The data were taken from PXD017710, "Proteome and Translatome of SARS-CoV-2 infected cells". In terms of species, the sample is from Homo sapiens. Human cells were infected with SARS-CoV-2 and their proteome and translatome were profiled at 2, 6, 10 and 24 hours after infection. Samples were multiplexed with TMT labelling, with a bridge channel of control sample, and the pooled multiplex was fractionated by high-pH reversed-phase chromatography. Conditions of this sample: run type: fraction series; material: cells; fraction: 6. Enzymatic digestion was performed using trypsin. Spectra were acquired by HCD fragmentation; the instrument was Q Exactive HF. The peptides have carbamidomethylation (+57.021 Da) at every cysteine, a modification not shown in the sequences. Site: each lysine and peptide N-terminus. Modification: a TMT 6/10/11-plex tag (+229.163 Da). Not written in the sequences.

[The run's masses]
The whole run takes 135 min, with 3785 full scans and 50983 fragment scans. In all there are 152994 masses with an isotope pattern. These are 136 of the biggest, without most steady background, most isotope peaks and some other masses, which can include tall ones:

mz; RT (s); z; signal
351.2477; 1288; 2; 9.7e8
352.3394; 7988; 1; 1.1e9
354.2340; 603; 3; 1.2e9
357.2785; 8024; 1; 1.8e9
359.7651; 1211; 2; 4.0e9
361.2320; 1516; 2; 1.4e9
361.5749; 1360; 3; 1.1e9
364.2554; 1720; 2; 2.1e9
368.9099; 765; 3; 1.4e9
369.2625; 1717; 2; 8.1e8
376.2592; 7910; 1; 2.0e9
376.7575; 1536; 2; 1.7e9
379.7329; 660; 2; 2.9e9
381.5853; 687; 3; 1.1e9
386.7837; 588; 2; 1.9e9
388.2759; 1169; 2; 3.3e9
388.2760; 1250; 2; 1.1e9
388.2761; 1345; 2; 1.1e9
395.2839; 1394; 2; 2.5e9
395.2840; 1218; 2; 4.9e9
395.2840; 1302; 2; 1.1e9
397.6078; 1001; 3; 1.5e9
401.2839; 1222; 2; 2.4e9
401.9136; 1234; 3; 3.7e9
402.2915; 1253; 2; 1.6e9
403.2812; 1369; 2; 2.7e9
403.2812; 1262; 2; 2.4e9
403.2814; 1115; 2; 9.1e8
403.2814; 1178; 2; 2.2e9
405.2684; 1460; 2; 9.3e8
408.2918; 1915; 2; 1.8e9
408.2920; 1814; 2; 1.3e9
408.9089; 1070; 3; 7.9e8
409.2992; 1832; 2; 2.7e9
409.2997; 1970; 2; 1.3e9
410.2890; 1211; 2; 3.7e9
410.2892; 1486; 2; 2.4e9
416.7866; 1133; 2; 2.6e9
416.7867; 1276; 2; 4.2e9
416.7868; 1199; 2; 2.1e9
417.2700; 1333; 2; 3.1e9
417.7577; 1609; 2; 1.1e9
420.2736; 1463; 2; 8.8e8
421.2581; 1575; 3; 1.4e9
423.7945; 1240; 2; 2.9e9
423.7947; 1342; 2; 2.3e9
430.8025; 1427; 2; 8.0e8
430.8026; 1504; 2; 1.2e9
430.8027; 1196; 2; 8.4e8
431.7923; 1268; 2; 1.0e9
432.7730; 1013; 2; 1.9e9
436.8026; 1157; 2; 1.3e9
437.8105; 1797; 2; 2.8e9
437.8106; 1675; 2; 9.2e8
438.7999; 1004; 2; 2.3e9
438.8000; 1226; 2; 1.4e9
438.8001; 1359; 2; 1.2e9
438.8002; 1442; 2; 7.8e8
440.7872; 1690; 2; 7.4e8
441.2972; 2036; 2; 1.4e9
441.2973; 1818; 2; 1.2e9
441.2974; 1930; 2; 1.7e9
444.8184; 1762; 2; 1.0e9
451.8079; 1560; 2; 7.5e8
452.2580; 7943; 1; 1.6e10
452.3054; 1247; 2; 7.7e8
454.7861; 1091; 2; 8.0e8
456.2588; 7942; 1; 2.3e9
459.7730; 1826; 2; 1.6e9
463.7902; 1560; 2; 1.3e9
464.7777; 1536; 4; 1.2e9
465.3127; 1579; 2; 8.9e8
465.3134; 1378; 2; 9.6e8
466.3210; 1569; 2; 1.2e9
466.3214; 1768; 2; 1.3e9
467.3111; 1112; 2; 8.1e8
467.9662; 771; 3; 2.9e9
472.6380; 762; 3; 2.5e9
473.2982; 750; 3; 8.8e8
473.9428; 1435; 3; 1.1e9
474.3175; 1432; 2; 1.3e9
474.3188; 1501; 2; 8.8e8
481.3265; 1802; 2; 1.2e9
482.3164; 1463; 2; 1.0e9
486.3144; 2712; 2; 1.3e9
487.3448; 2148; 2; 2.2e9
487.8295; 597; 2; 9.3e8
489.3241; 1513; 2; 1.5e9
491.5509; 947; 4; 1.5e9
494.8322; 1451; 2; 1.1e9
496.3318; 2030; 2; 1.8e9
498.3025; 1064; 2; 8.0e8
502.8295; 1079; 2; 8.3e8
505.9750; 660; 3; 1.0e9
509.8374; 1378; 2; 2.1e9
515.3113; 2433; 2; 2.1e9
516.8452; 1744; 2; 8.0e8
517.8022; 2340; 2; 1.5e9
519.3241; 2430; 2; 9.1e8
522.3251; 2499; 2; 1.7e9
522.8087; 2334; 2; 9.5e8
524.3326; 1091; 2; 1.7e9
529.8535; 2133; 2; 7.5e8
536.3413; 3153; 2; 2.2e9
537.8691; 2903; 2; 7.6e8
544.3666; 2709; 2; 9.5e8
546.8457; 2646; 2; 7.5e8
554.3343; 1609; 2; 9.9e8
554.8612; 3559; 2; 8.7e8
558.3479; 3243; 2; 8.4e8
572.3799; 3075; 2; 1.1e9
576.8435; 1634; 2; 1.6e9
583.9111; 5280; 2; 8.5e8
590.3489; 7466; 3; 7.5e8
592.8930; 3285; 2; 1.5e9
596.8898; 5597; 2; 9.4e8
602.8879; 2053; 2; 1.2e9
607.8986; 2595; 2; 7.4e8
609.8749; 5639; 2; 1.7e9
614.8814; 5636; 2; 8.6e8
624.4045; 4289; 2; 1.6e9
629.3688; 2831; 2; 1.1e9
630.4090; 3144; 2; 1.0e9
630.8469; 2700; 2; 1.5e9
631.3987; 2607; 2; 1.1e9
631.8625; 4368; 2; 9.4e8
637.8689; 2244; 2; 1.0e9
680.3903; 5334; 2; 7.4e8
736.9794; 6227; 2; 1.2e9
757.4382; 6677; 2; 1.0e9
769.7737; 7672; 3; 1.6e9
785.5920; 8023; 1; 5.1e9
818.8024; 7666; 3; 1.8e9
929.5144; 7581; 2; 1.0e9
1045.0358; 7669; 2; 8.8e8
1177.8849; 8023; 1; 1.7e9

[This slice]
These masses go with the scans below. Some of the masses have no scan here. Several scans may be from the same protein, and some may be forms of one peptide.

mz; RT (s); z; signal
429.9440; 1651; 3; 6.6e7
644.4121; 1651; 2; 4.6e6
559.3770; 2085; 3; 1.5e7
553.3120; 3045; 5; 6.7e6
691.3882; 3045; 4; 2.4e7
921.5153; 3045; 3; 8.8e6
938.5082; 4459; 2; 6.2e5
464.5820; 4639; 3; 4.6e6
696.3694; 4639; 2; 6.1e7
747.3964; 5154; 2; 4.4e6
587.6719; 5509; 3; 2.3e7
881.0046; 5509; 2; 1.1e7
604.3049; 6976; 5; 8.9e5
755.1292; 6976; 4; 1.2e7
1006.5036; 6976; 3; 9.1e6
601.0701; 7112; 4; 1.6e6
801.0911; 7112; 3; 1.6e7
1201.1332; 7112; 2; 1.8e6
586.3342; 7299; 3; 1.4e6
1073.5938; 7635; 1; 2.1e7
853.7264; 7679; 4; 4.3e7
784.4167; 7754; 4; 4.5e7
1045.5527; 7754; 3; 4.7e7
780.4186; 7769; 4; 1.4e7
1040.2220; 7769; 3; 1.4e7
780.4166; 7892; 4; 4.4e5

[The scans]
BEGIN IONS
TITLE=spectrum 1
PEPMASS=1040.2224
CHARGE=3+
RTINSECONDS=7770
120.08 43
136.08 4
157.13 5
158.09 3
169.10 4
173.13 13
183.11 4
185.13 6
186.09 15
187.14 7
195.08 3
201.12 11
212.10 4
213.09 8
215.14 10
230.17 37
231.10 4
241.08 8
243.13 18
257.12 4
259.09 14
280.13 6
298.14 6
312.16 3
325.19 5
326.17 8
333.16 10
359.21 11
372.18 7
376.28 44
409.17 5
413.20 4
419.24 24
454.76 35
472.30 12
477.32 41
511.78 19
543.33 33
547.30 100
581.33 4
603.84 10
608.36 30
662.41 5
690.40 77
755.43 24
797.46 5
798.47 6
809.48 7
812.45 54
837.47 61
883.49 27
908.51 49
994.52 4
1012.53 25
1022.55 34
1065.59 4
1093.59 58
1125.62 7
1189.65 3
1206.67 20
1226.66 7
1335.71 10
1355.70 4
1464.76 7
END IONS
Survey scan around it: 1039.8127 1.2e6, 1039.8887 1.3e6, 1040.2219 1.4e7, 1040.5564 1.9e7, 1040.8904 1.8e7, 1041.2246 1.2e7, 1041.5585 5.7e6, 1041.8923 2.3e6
Annotated peaks: 376.28 y1 | 477.32 y2 | 608.36 y3 | 755.43 y4 | 812.45 y5 | 883.49 y6 | 1012.53 y7 | 1125.62 y8 | 1226.66 y9 | 1355.70 y10 | 359.21 b1 | 472.30 b2 | 543.33 b3 | 690.40 b4 | 837.47 b5 | 908.51 b6 | 1022.55 b7 | 1093.59 b8 | 1206.67 b9 | 1335.71 b10 | 1464.76 b11 | 994.52 y7-H2O | 1189.65 b9-NH3 | 662.41 a4 | 809.48 a5 | 1065.59 a8 | 157.13 int LA-CO | 158.09 int AN-CO | 173.13 int SI-CO | 183.11 int SI-H2O | 185.13 int LA | 186.09 int AN | 187.14 int TI-CO | 201.12 int SI | 213.09 int ET-H2O | 215.14 int TI | 231.10 int ET | 241.08 int EE-H2O | 243.13 int LE | 257.12 int ANA | 259.09 int EE | 333.16 int FAN | 372.18 int LEE | 120.08 immonium F | 230.17 whole tag
Suggested sequence: ELAFFANALEEVSIETIEAGFMTK - 99%
From: Isocitrate dehydrogenase [NADP] cytoplasmic (IDH1, O75874)

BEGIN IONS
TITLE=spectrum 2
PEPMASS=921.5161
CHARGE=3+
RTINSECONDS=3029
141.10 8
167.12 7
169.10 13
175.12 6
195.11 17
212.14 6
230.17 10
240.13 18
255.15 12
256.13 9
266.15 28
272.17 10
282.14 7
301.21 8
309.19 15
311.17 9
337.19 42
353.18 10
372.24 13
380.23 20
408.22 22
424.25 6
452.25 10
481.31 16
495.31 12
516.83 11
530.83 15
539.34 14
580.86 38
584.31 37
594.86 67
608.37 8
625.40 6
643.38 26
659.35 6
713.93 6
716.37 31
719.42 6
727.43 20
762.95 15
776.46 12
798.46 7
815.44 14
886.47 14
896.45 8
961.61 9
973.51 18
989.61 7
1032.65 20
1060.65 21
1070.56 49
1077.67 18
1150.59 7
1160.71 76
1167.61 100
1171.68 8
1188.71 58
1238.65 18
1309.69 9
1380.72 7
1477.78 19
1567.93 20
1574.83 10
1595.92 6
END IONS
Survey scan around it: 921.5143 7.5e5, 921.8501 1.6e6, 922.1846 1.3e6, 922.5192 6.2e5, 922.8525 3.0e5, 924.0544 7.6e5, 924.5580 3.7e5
Annotated peaks: 175.12 y1 | 272.17 y2 | 659.35 y7 | 716.37 y8 | 815.44 y9 | 408.22 y9^2+ | 886.47 y10 | 973.51 y11 | 1070.56 y12 | 1167.61 y13 | 584.31 y13^2+ | 1238.65 y14 | 1309.69 y15 | 1380.72 y16 | 1477.78 y17 | 1574.83 y18 | 301.21 b1 | 372.24 b2 | 625.40 b4 | 989.61 b8 | 495.31 b8^2+ | 1060.65 b9 | 530.83 b9^2+ | 1188.71 b10 | 594.86 b10^2+ | 643.38 b11^2+ | 727.43 b13^2+ | 762.95 b14^2+ | 1595.92 b15 | 798.46 b15^2+ | 255.15 y2-NH3 | 1150.59 y13-NH3 | 608.37 b4-NH3 | 776.46 b6-NH3 | 1171.68 b10-NH3 | 961.61 a8 | 1032.65 a9 | 1160.71 a10 | 1567.93 a15 | 141.10 int AP-CO | 167.12 int PP-CO | 169.10 int AP | 195.11 int PP | 240.13 int PAA | 256.13 int PSA | 266.15 int PAP | 282.14 int PPS | 311.17 int PAAA | 337.19 int PPAA | 353.18 int APPS | 452.25 int PPSAV | 230.17 whole tag
Suggested sequence: AAPRPAPVAQPPAAAPPSAVGSSAAAPR - 99%
From: Coiled-coil-helix-coiled-coil-helix domain-containing protein 2 (CHCHD2, Q9Y6H1) (or a close relative)

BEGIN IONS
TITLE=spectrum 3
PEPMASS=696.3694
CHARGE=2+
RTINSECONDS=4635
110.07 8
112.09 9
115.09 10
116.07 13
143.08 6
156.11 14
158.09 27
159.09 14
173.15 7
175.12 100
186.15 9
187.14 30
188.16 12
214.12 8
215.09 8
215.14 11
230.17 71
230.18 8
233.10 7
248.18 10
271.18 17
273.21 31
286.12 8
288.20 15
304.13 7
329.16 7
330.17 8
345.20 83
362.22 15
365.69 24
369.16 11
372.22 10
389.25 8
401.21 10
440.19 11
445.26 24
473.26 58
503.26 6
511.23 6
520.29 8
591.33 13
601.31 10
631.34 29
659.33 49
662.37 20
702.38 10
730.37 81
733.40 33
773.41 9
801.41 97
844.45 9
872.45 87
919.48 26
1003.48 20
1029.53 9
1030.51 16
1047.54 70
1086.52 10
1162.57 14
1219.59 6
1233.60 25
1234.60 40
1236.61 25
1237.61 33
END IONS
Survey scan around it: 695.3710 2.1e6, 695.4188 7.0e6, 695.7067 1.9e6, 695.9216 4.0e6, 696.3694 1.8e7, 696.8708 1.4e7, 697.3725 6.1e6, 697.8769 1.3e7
Annotated peaks: 175.12 y1 | 288.20 y2 | 389.25 y3 | 520.29 y4 | 591.33 y5 | 662.37 y6 | 733.40 y7 | 919.48 y8 | 1047.54 y9 | 345.20 b1 | 473.26 b2 | 659.33 b3 | 730.37 b4 | 801.41 b5 | 872.45 b6 | 1003.48 b7 | 158.09 y1-NH3 | 271.18 y2-NH3 | 372.22 y3-NH3 | 503.26 y4-NH3 | 1029.53 y9-H2O | 1030.51 y9-NH3 | 1086.52 b8-H2O | 445.26 a2 | 631.34 a3 | 702.38 a4 | 773.41 a5 | 844.45 a6 | 115.09 int AA-CO | 143.08 int AA | 187.14 int TL-CO | 214.12 int AAA | 215.09 int MT-H2O | 215.14 int TL | 233.10 int MT | 286.12 int AMT-H2O | 304.13 int AMT | 329.16 int WAA | 112.09 immonium R-NH3 | 159.09 immonium W | 230.17 whole tag
Suggested sequence: DQWAAAMTLR - 99%
From: Ubiquitin-conjugating enzyme E2 K (UBE2K, P61086)

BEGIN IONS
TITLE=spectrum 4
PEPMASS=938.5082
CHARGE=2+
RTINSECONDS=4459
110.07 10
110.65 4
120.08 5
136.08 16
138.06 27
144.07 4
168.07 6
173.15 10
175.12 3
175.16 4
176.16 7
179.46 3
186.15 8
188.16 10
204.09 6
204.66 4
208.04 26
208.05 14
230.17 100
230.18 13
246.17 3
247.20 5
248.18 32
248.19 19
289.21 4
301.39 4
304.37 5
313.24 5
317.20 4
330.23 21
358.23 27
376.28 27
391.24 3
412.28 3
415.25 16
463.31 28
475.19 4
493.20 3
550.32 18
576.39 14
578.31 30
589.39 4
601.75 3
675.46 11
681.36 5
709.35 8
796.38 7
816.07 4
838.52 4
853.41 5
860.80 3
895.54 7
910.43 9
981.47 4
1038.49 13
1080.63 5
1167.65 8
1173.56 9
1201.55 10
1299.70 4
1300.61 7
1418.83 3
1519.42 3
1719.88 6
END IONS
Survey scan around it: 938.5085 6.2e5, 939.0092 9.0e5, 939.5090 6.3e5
Annotated peaks: 376.28 y1 | 463.31 y2 | 576.39 y3 | 675.46 y4 | 838.52 y5 | 895.54 y6 | 1080.63 y9 | 1167.65 y10 | 358.23 b1 | 415.25 b2 | 578.31 b3 | 709.35 b4 | 796.38 b5 | 853.41 b6 | 910.43 b7 | 981.47 b8 | 1038.49 b9 | 1201.55 b10 | 1300.61 b11 | 330.23 a1 | 550.32 a3 | 681.36 a4 | 1173.56 a10 | 136.08 immonium Y | 230.17 whole tag
Suggested sequence: QGYMSGGAGYVLSK - 99%
From: Glycoprotein-N-acetylgalactosamine 3-beta-galactosyltransferase 1 (C1GALT1, Q9NS00)

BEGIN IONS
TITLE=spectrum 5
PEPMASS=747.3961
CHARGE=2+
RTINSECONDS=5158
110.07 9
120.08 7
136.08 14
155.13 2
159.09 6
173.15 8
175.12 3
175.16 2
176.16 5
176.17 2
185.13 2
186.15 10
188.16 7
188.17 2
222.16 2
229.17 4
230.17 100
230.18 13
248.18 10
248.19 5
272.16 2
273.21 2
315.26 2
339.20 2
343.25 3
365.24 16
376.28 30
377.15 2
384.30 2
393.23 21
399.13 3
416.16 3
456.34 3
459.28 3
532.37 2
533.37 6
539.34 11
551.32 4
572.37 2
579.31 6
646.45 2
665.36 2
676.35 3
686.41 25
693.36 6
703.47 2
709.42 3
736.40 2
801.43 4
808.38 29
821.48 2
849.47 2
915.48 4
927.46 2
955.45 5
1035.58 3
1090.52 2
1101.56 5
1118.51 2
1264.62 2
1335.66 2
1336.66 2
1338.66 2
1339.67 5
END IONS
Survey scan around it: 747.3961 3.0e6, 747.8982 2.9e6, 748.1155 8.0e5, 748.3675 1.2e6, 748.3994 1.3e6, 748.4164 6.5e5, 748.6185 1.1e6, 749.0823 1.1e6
Annotated peaks: 376.28 y1 | 539.34 y2 | 686.41 y3 | 801.43 y4 | 915.48 y5 | 1101.56 y6 | 393.23 b1 | 579.31 b2 | 693.36 b3 | 808.38 b4 | 955.45 b5 | 1118.51 b6 | 365.24 a1 | 551.32 a2 | 665.36 a3 | 927.46 a5 | 1090.52 a6 | 377.15 int NDF | 416.16 int WND | 120.08 immonium F | 136.08 immonium Y | 159.09 immonium W | 230.17 whole tag
Suggested sequence: YWNDFYK - 99%
From: tRNA N(3)-cytidine methyltransferase METTL2A (METTL2A, Q96IZ6) (or a close relative)

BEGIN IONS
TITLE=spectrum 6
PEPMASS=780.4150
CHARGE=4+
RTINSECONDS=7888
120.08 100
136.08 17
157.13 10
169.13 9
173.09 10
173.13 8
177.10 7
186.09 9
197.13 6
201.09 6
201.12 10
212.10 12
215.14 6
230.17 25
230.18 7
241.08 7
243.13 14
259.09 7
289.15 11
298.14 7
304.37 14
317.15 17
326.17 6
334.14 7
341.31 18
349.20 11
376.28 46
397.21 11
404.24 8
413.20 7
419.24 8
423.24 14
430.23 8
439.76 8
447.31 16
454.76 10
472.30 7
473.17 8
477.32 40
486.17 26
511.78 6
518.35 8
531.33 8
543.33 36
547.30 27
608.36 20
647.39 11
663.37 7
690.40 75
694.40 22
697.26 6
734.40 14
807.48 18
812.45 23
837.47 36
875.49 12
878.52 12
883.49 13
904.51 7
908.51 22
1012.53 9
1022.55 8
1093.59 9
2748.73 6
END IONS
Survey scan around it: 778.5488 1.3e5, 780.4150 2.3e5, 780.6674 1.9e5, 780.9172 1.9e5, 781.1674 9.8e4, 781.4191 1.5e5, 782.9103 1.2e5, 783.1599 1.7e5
Same neutral mass as scan 1, in a different charge state, but 2 min later. Shared peaks include that scan's b7, b8, y1, y2, y3, y5, y6 and y7.
Annotated peaks: 376.28 y1 | 477.32 y2 | 608.36 y3 | 812.45 y5 | 883.49 y6 | 1012.53 y7 | 472.30 b2 | 543.33 b3 | 690.40 b4 | 837.47 b5 | 908.51 b6 | 1022.55 b7 | 1093.59 b8 | 173.09 int EA-CO | 173.13 int SI-CO | 186.09 int AN | 197.13 int TI-H2O | 201.09 int EA | 201.12 int SI | 215.14 int TI | 241.08 int EE-H2O | 243.13 int LE | 259.09 int EE | 120.08 immonium F | 230.17 whole tag
Suggested sequence: ELAFFANALEEVSIETIEAGFMTK - 99%
From: Isocitrate dehydrogenase [NADP] cytoplasmic (IDH1, O75874)

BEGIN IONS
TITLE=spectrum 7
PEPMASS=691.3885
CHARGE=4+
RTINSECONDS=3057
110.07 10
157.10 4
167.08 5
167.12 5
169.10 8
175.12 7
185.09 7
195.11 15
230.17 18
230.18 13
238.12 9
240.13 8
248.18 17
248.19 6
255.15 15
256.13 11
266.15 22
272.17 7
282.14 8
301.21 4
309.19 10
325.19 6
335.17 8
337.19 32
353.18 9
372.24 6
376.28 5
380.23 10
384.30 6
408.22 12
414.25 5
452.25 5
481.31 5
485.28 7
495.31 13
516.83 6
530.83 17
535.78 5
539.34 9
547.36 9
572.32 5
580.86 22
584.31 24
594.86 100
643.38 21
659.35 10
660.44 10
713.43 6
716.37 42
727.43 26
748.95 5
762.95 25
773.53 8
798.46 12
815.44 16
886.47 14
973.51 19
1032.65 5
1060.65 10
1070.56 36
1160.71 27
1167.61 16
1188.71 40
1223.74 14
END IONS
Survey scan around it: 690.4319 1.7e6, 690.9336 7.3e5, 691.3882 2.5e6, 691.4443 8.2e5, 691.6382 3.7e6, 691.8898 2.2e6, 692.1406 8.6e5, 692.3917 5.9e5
Same neutral mass as scan 2, at another charge and at about the same time. The peaks in common include scan 2's y8, y9, y9^2+, y10, y11, y12, y13 and y13^2+.
Annotated peaks: 175.12 y1 | 272.17 y2 | 414.25 y4 | 485.28 y5 | 572.32 y6 | 659.35 y7 | 716.37 y8 | 815.44 y9 | 408.22 y9^2+ | 886.47 y10 | 973.51 y11 | 1070.56 y12 | 535.78 y12^2+ | 1167.61 y13 | 584.31 y13^2+ | 301.21 b1 | 372.24 b2 | 495.31 b8^2+ | 1060.65 b9 | 530.83 b9^2+ | 1188.71 b10 | 594.86 b10^2+ | 643.38 b11^2+ | 727.43 b13^2+ | 762.95 b14^2+ | 798.46 b15^2+ | 255.15 y2-NH3 | 1032.65 a9 | 1160.71 a10 | 157.10 int VG | 167.08 int PS-H2O | 167.12 int PP-CO | 169.10 int AP | 185.09 int PS | 195.11 int PP | 238.12 int PSA-H2O | 240.13 int PAA | 256.13 int PSA | 266.15 int PAP | 282.14 int PPS | 337.19 int PPAA | 353.18 int APPS | 452.25 int PPSAV | 230.17 whole tag
Suggested sequence: AAPRPAPVAQPPAAAPPSAVGSSAAAPR - 99%
From: Coiled-coil-helix-coiled-coil-helix domain-containing protein 2 (CHCHD2, Q9Y6H1) (or a close relative)

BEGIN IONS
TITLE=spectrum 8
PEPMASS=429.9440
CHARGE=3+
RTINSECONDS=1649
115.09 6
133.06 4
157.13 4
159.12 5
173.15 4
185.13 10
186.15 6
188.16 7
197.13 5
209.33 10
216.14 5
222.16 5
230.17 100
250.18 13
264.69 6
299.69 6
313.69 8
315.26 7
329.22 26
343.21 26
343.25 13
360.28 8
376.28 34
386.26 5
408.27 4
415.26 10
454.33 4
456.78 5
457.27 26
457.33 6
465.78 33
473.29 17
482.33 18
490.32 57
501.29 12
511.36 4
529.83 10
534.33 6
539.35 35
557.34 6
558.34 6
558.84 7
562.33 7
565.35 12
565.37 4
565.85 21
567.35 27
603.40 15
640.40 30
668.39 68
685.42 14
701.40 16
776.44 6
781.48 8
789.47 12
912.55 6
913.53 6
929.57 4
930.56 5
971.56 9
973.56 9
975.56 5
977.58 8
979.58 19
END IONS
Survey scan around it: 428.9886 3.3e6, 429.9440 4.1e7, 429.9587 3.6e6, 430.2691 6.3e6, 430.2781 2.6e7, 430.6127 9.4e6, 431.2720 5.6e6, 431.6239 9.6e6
Annotated peaks: 376.28 y1 | 490.32 y2 | 603.40 y3 | 789.47 y5 | 473.29 y6^2+ | 343.25 b1 | 250.18 b2^2+ | 685.42 b4 | 343.21 b4^2+ | 912.55 b6 | 456.78 b6^2+ | 482.33 b2-NH3 | 539.35 b3-NH3 | 668.39 b4-NH3 | 781.48 b5-NH3 | 315.26 a1 | 230.17 whole tag
Suggested sequence: LRGEINK - 99%
From: RuvB-like 1 (RUVBL1, Q9Y265)

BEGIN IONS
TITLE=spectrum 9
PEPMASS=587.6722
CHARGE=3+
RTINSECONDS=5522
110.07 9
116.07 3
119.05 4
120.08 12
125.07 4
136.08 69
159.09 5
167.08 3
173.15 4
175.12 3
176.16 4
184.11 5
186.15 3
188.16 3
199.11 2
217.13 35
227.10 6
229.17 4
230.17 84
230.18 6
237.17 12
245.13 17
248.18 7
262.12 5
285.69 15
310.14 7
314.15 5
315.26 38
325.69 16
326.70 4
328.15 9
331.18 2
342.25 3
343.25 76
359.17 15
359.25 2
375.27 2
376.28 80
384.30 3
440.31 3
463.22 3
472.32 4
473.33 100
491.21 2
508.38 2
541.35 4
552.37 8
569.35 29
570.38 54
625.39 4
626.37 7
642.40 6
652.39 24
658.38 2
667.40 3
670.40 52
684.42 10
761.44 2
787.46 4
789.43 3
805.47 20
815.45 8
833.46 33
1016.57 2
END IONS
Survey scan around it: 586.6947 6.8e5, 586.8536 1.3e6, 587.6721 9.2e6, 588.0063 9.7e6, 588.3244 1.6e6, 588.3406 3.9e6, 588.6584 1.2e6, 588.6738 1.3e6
Annotated peaks: 376.28 y1 | 473.33 y2 | 237.17 y2^2+ | 570.38 y3 | 285.69 y3^2+ | 684.42 y4 | 343.25 b1 | 440.31 b2 | 569.35 b3 | 670.40 b4 | 833.46 b5 | 359.25 y1-NH3 | 552.37 y3-H2O | 667.40 y4-NH3 | 652.39 b4-H2O | 815.45 b5-H2O | 315.26 a1 | 541.35 a3 | 642.40 a4 | 805.47 a5 | 199.11 int PE-CO | 217.13 int PF-CO | 227.10 int PE | 245.13 int PF | 262.12 int FN | 310.14 int PET-H2O | 328.15 int PET | 359.17 int PFN | 491.21 int PETY | 120.08 immonium F | 136.08 immonium Y | 230.17 whole tag
Suggested sequence: IPETYPFNPPK - 99%
From: Ubiquitin-conjugating enzyme E2 K (UBE2K, P61086)

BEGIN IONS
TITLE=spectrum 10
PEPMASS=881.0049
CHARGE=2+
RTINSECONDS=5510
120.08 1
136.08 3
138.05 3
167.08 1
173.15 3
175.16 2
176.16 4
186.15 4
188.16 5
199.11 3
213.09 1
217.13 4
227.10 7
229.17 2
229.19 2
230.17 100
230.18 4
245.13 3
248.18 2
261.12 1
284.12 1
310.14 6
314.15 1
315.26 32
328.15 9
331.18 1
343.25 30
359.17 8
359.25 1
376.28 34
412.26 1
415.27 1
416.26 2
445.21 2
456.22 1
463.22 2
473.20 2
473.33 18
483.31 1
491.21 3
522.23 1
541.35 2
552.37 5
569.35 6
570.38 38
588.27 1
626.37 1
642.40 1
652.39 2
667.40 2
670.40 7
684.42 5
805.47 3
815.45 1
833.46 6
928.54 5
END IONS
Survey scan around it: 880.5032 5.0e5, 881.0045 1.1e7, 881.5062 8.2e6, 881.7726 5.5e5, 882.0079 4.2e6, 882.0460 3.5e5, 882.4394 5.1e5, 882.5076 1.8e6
Same neutral mass as scan 9, in a different charge state and at about the same time. Shared peaks include scan 9's b1, b3, b4, b5, y1, y2, y3 and y4.
Annotated peaks: 376.28 y1 | 473.33 y2 | 570.38 y3 | 684.42 y4 | 928.54 y6 | 343.25 b1 | 569.35 b3 | 670.40 b4 | 833.46 b5 | 359.25 y1-NH3 | 552.37 y3-H2O | 667.40 y4-NH3 | 652.39 b4-H2O | 815.45 b5-H2O | 315.26 a1 | 541.35 a3 | 642.40 a4 | 805.47 a5 | 199.11 int PE-CO | 217.13 int PF-CO | 227.10 int PE | 245.13 int PF | 261.12 int YP | 310.14 int PET-H2O | 328.15 int PET | 359.17 int PFN | 456.22 int PFNP | 491.21 int PETY | 522.23 int YPFN | 588.27 int PETYP | 120.08 immonium F | 136.08 immonium Y | 230.17 whole tag
Suggested sequence: IPETYPFNPPK - 99%
From: Ubiquitin-conjugating enzyme E2 K (UBE2K, P61086)

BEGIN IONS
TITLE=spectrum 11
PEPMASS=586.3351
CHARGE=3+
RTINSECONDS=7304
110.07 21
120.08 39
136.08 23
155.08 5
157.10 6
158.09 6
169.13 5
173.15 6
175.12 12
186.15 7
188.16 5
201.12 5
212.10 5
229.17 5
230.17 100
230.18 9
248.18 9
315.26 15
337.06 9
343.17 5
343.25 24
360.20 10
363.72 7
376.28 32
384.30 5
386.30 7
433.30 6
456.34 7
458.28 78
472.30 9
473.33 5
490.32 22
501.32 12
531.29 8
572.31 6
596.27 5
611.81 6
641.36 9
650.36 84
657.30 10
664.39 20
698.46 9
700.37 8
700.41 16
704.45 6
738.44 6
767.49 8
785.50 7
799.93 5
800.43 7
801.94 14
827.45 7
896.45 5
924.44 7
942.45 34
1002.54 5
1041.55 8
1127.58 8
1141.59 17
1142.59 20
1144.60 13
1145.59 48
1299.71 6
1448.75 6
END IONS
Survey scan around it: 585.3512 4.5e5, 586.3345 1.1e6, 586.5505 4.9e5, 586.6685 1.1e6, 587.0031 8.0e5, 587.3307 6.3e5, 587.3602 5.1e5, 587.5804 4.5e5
Annotated peaks: 376.28 y1 | 704.45 y4 | 1002.54 y6 | 1299.71 y9 | 650.36 y9^2+ | 343.25 b1 | 458.28 b2 | 641.36 y9-H2O^2+ | 315.26 a1 | 596.27 int PSIFE[Cation:Na] | 120.08 immonium F | 230.17 whole tag
Suggested sequence: LDPSIFESLQK and a sodium ion in place of a proton (+21.982 Da), position not fixed by the fragments - 90%
From: RuvB-like 1 (RUVBL1, Q9Y265)

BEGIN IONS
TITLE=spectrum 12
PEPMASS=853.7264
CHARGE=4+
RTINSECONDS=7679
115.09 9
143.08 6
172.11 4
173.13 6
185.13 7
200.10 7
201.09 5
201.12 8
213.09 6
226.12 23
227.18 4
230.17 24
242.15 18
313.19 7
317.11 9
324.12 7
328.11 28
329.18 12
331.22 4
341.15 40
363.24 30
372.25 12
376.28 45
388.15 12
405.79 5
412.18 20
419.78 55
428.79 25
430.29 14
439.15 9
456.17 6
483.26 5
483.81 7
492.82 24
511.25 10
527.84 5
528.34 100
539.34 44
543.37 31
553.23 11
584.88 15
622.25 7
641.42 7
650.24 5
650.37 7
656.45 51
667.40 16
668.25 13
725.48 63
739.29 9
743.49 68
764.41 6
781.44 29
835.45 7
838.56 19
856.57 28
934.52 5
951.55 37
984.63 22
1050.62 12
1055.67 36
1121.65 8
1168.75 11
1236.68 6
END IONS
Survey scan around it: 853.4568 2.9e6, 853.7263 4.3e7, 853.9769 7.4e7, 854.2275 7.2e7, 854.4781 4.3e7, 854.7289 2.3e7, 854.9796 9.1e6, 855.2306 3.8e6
Annotated peaks: 376.28 y1 | 539.34 y2 | 667.40 y3 | 781.44 y4 | 951.55 y6 | 1050.62 y7 | 1121.65 y8 | 1236.68 y9 | 331.22 b1 | 430.29 b2 | 543.37 b3 | 656.45 b4 | 743.49 b5 | 856.57 b6 | 984.63 b7 | 1055.67 b8 | 1168.75 b9 | 650.37 y3-NH3 | 764.41 y4-NH3 | 835.45 y5-NH3 | 934.52 y6-NH3 | 725.48 b5-H2O | 838.56 b6-H2O | 115.09 int AA-CO | 143.08 int AA | 172.11 int QA-CO | 173.13 int LS-CO | 185.13 int AL | 200.10 int QA | 201.09 int AE | 201.12 int LS | 213.09 int PD | 226.12 int PQ | 227.18 int LL | 242.15 int LQ | 313.19 int LQA | 328.11 int PDD | 329.18 int SLQ | 341.15 int DPQ | 412.18 int PQDA | 456.17 int DDPQ | 511.25 int PQDAV | 553.23 int PDDPQ | 668.25 int PDDPQD | 230.17 whole tag
Suggested sequence: TVLLSLQALLAAAEPDDPQDAVVANQYK - 99%
From: Ubiquitin-conjugating enzyme E2 K (UBE2K, P61086)

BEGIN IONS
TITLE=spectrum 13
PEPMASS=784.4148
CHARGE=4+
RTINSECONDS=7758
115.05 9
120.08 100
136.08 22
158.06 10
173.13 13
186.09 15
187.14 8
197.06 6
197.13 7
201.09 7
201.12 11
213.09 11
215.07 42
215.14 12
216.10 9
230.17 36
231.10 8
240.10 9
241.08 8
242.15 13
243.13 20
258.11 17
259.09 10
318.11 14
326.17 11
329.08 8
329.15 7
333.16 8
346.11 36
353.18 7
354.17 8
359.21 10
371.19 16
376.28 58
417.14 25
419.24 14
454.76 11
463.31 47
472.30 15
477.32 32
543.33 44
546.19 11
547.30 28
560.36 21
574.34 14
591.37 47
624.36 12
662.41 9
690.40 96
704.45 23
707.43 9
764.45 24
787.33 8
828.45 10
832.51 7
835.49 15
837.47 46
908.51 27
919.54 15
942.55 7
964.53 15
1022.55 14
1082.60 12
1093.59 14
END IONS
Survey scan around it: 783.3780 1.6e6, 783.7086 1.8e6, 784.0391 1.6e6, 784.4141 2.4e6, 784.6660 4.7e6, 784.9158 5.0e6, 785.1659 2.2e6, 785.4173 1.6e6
Compared with scan 1, the neutral mass is about 15.98 Da heavier. The peaks in common include scan 1's b3, b4, b5, b6, b7, b8, y1 and y2. Shifted by that mass: that scan's y3 to 624.36, y5 to 828.45.
Annotated peaks: 376.28 y1 | 477.32 y2 | 624.36 y3 | 828.45 y5 | 359.21 b1 | 472.30 b2 | 543.33 b3 | 690.40 b4 | 837.47 b5 | 908.51 b6 | 1022.55 b7 | 1093.59 b8 | 560.36 y3-CH4SO | 707.43 y4-CH4SO | 764.45 y5-CH4SO | 835.49 y6-CH4SO | 964.53 y7-CH4SO | 662.41 a4 | 240.10 int EAG-H2O | 258.11 int EAG | 333.16 int FAN | 371.19 int IEAG | 120.08 immonium F | 230.17 whole tag
Suggested sequence: ELAFFANALEEVSIETIEAGFM[Oxidation]TK - 99%
From: Isocitrate dehydrogenase [NADP] cytoplasmic (IDH1, O75874)

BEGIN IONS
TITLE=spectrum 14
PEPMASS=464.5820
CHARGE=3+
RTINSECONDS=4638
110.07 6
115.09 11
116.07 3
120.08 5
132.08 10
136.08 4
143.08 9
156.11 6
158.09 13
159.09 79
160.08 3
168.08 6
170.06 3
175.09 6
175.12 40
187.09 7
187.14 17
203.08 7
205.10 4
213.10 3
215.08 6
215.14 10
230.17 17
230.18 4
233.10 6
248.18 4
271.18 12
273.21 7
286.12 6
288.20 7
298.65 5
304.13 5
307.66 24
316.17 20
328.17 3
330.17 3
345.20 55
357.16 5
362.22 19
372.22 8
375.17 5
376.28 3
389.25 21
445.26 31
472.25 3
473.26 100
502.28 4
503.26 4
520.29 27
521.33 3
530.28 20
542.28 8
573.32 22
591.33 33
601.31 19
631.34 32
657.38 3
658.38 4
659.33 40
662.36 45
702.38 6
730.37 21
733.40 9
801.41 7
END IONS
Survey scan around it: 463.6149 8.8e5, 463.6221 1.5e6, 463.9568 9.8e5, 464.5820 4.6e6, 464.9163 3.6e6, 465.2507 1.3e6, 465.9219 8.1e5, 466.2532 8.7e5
The same neutral mass as scan 3, at another charge and at about the same time. Recurring here: that scan's b5, y1, y2, y3, y4, y5, y6 and y7.
Annotated peaks: 175.12 y1 | 288.20 y2 | 389.25 y3 | 520.29 y4 | 591.33 y5 | 662.36 y6 | 733.40 y7 | 345.20 b1 | 473.26 b2 | 659.33 b3 | 730.37 b4 | 801.41 b5 | 158.09 y1-NH3 | 271.18 y2-NH3 | 372.22 y3-NH3 | 502.28 y4-H2O | 503.26 y4-NH3 | 573.32 y5-H2O | 445.26 a2 | 631.34 a3 | 702.38 a4 | 115.09 int AA-CO | 143.08 int AA | 175.09 int AM-CO | 187.14 int TL-CO | 203.08 int AM | 205.10 int MT-CO | 215.08 int MT-H2O | 215.14 int TL | 233.10 int MT | 286.12 int AMT-H2O | 304.13 int AMT | 375.17 int AAMT | 159.09 immonium W | 230.17 whole tag
Suggested sequence: DQWAAAMTLR - 99%
From: Ubiquitin-conjugating enzyme E2 K (UBE2K, P61086)

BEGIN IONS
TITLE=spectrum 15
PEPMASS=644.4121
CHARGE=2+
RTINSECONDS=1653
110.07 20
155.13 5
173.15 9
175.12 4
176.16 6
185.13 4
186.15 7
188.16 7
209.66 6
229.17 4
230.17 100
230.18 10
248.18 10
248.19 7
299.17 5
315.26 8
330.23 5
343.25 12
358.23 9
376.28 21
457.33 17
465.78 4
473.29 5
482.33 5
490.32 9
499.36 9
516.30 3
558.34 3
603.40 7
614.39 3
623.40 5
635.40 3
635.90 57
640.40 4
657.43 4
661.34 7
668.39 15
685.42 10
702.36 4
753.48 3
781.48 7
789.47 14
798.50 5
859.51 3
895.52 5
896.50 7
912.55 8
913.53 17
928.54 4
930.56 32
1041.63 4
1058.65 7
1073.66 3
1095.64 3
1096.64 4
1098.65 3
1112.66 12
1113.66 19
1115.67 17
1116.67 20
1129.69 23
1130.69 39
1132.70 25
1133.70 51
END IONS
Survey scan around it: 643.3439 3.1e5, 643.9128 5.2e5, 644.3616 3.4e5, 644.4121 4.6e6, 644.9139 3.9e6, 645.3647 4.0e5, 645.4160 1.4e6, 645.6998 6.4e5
The same neutral mass as scan 8, at another charge and at about the same time. Shared peaks include scan 8's b1, b4, b6, y1, y2, y3, y5 and y6^2+.
Annotated peaks: 376.28 y1 | 490.32 y2 | 603.40 y3 | 789.47 y5 | 473.29 y6^2+ | 343.25 b1 | 499.36 b2 | 685.42 b4 | 798.50 b5 | 912.55 b6 | 928.54 y6-NH3 | 482.33 b2-NH3 | 668.39 b4-NH3 | 781.48 b5-NH3 | 895.52 b6-NH3 | 315.26 a1 | 657.43 a4 | 635.90 p-NH3^2+ | 230.17 whole tag
Suggested sequence: LRGEINK - 99%
From: RuvB-like 1 (RUVBL1, Q9Y265)

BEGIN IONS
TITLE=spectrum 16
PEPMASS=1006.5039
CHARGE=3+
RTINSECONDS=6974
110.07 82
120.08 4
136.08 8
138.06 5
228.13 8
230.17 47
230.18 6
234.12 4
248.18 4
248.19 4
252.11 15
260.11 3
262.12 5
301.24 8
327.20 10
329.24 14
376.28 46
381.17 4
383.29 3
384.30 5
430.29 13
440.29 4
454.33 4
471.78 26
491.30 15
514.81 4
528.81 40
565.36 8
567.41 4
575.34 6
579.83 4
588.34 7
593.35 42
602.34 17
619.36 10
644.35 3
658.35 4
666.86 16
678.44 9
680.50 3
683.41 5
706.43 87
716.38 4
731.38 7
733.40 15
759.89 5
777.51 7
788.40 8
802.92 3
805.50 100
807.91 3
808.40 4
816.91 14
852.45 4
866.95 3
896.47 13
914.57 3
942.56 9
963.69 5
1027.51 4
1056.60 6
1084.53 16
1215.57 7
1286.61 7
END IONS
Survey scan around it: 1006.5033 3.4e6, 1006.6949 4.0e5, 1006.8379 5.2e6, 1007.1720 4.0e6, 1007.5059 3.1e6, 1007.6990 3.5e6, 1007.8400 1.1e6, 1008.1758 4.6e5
Annotated peaks: 376.28 y1 | 491.30 y2 | 619.36 y3 | 733.40 y4 | 896.47 y5 | 1027.51 y6 | 1084.53 y7 | 1215.57 y8 | 1286.61 y9 | 329.24 b1 | 430.29 b2 | 593.35 b3 | 706.43 b4 | 805.50 b5 | 942.56 b6 | 471.78 b6^2+ | 1056.60 b7 | 528.81 b7^2+ | 602.34 b8^2+ | 666.86 b9^2+ | 731.38 b10^2+ | 759.89 b11^2+ | 788.40 b12^2+ | 816.91 b13^2+ | 716.38 y4-NH3 | 575.34 b3-H2O | 658.35 b9-NH3^2+ | 807.91 b13-H2O^2+ | 808.40 b13-NH3^2+ | 301.24 a1 | 565.36 a3 | 678.44 a4 | 777.51 a5 | 914.57 a6 | 228.13 int GVA | 234.12 int NF-CO | 252.11 int HN | 260.11 int AMG | 262.12 int NF | 110.07 immonium H | 120.08 immonium F | 136.08 immonium Y | 230.17 whole tag
Suggested sequence: VTYLVHNFEEGGGVAMGMYNQDK - 99%
From: Isocitrate dehydrogenase [NADP] cytoplasmic (IDH1, O75874)

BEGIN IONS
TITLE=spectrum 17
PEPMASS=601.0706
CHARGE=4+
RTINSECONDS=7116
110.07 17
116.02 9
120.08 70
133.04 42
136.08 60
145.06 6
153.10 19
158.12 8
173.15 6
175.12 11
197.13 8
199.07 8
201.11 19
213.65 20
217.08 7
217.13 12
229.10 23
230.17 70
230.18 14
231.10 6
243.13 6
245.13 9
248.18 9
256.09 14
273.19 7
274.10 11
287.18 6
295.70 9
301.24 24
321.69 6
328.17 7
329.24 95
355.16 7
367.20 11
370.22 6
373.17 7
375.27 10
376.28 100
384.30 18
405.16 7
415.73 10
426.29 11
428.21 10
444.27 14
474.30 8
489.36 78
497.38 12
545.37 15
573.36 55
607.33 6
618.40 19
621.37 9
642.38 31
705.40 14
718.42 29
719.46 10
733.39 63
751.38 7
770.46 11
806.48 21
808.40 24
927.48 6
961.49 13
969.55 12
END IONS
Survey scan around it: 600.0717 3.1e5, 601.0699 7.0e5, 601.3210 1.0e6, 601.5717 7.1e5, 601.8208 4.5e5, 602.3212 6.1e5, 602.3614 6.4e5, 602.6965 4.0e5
Annotated peaks: 376.28 y1 | 489.36 y2 | 618.40 y3 | 719.46 y4 | 806.48 y5 | 969.55 y6 | 329.24 b1 | 426.29 b2 | 573.36 b3 | 733.39 b4 | 961.49 b6 | 301.24 a1 | 545.37 a3 | 705.40 a4 | 145.06 int GS | 199.07 int SE-H2O | 201.11 int PM-CO | 217.08 int SE | 217.13 int PF-CO | 229.10 int PM | 231.10 int TE | 243.13 int EI | 245.13 int PF | 256.09 int GSE-H2O | 274.10 int GSE | 328.17 int PMV | 373.17 int VGSE | 405.16 int PFC | 120.08 immonium F | 133.04 immonium C(cam) | 136.08 immonium Y | 230.17 whole tag
Suggested sequence: VPFCPMVGSEVYSTEIK - 99%
From: RuvB-like 1 (RUVBL1, Q9Y265)

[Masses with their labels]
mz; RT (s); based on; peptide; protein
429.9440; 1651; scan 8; LRGEINK; RUVBL1
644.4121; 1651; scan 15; LRGEINK; RUVBL1
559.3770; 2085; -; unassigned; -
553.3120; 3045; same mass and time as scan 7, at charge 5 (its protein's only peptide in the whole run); AAPRPAPVAQPPAAAPPSAVGSSAAAPR; CHCHD2 (or a close relative) (rests on one peptide)
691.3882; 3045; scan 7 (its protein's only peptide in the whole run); AAPRPAPVAQPPAAAPPSAVGSSAAAPR; CHCHD2 (or a close relative) (rests on one peptide)
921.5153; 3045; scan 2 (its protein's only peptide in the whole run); AAPRPAPVAQPPAAAPPSAVGSSAAAPR; CHCHD2 (or a close relative) (rests on one peptide)
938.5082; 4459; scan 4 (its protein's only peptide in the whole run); QGYMSGGAGYVLSK; C1GALT1 (rests on one peptide)
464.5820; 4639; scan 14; DQWAAAMTLR; UBE2K
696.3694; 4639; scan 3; DQWAAAMTLR; UBE2K
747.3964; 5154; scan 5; YWNDFYK; METTL2A (or a close relative)
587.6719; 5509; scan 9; IPETYPFNPPK; UBE2K
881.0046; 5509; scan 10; IPETYPFNPPK; UBE2K
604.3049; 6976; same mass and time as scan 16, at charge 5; VTYLVHNFEEGGGVAMGMYNQDK; IDH1
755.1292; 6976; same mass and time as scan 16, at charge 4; VTYLVHNFEEGGGVAMGMYNQDK; IDH1
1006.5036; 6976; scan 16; VTYLVHNFEEGGGVAMGMYNQDK; IDH1
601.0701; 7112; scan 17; VPFCPMVGSEVYSTEIK; RUVBL1
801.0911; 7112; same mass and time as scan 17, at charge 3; VPFCPMVGSEVYSTEIK; RUVBL1
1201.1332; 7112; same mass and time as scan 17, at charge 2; VPFCPMVGSEVYSTEIK; RUVBL1
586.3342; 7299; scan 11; LDPSIFESLQK and a sodium ion in place of a proton (+21.982 Da), position not fixed by the fragments; RUVBL1
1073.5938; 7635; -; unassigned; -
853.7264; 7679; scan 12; TVLLSLQALLAAAEPDDPQDAVVANQYK; UBE2K
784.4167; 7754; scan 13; ELAFFANALEEVSIETIEAGFM[Oxidation]TK; IDH1
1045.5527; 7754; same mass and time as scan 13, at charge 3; ELAFFANALEEVSIETIEAGFM[Oxidation]TK; IDH1
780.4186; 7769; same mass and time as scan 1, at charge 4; ELAFFANALEEVSIETIEAGFMTK; IDH1
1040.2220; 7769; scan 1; ELAFFANALEEVSIETIEAGFMTK; IDH1
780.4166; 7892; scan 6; ELAFFANALEEVSIETIEAGFMTK; IDH1

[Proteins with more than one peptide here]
- Scans 1, 6, 13 and 16: 2 peptides of Isocitrate dehydrogenase [NADP] cytoplasmic (IDH1, O75874). These scans cover residues 165-187 and 351-374 of its 414 residues.
- Scans 3, 9, 10, 12 and 14: 3 peptides of Ubiquitin-conjugating enzyme E2 K (UBE2K, P61086). These scans cover residues 62-72 and 98-135 of its 200 residues.
- Scans 8, 11, 15 and 17: 3 peptides of RuvB-like 1 (RUVBL1, Q9Y265). These scans cover residues 91-107, 172-182 and 275-281 of its 456 residues.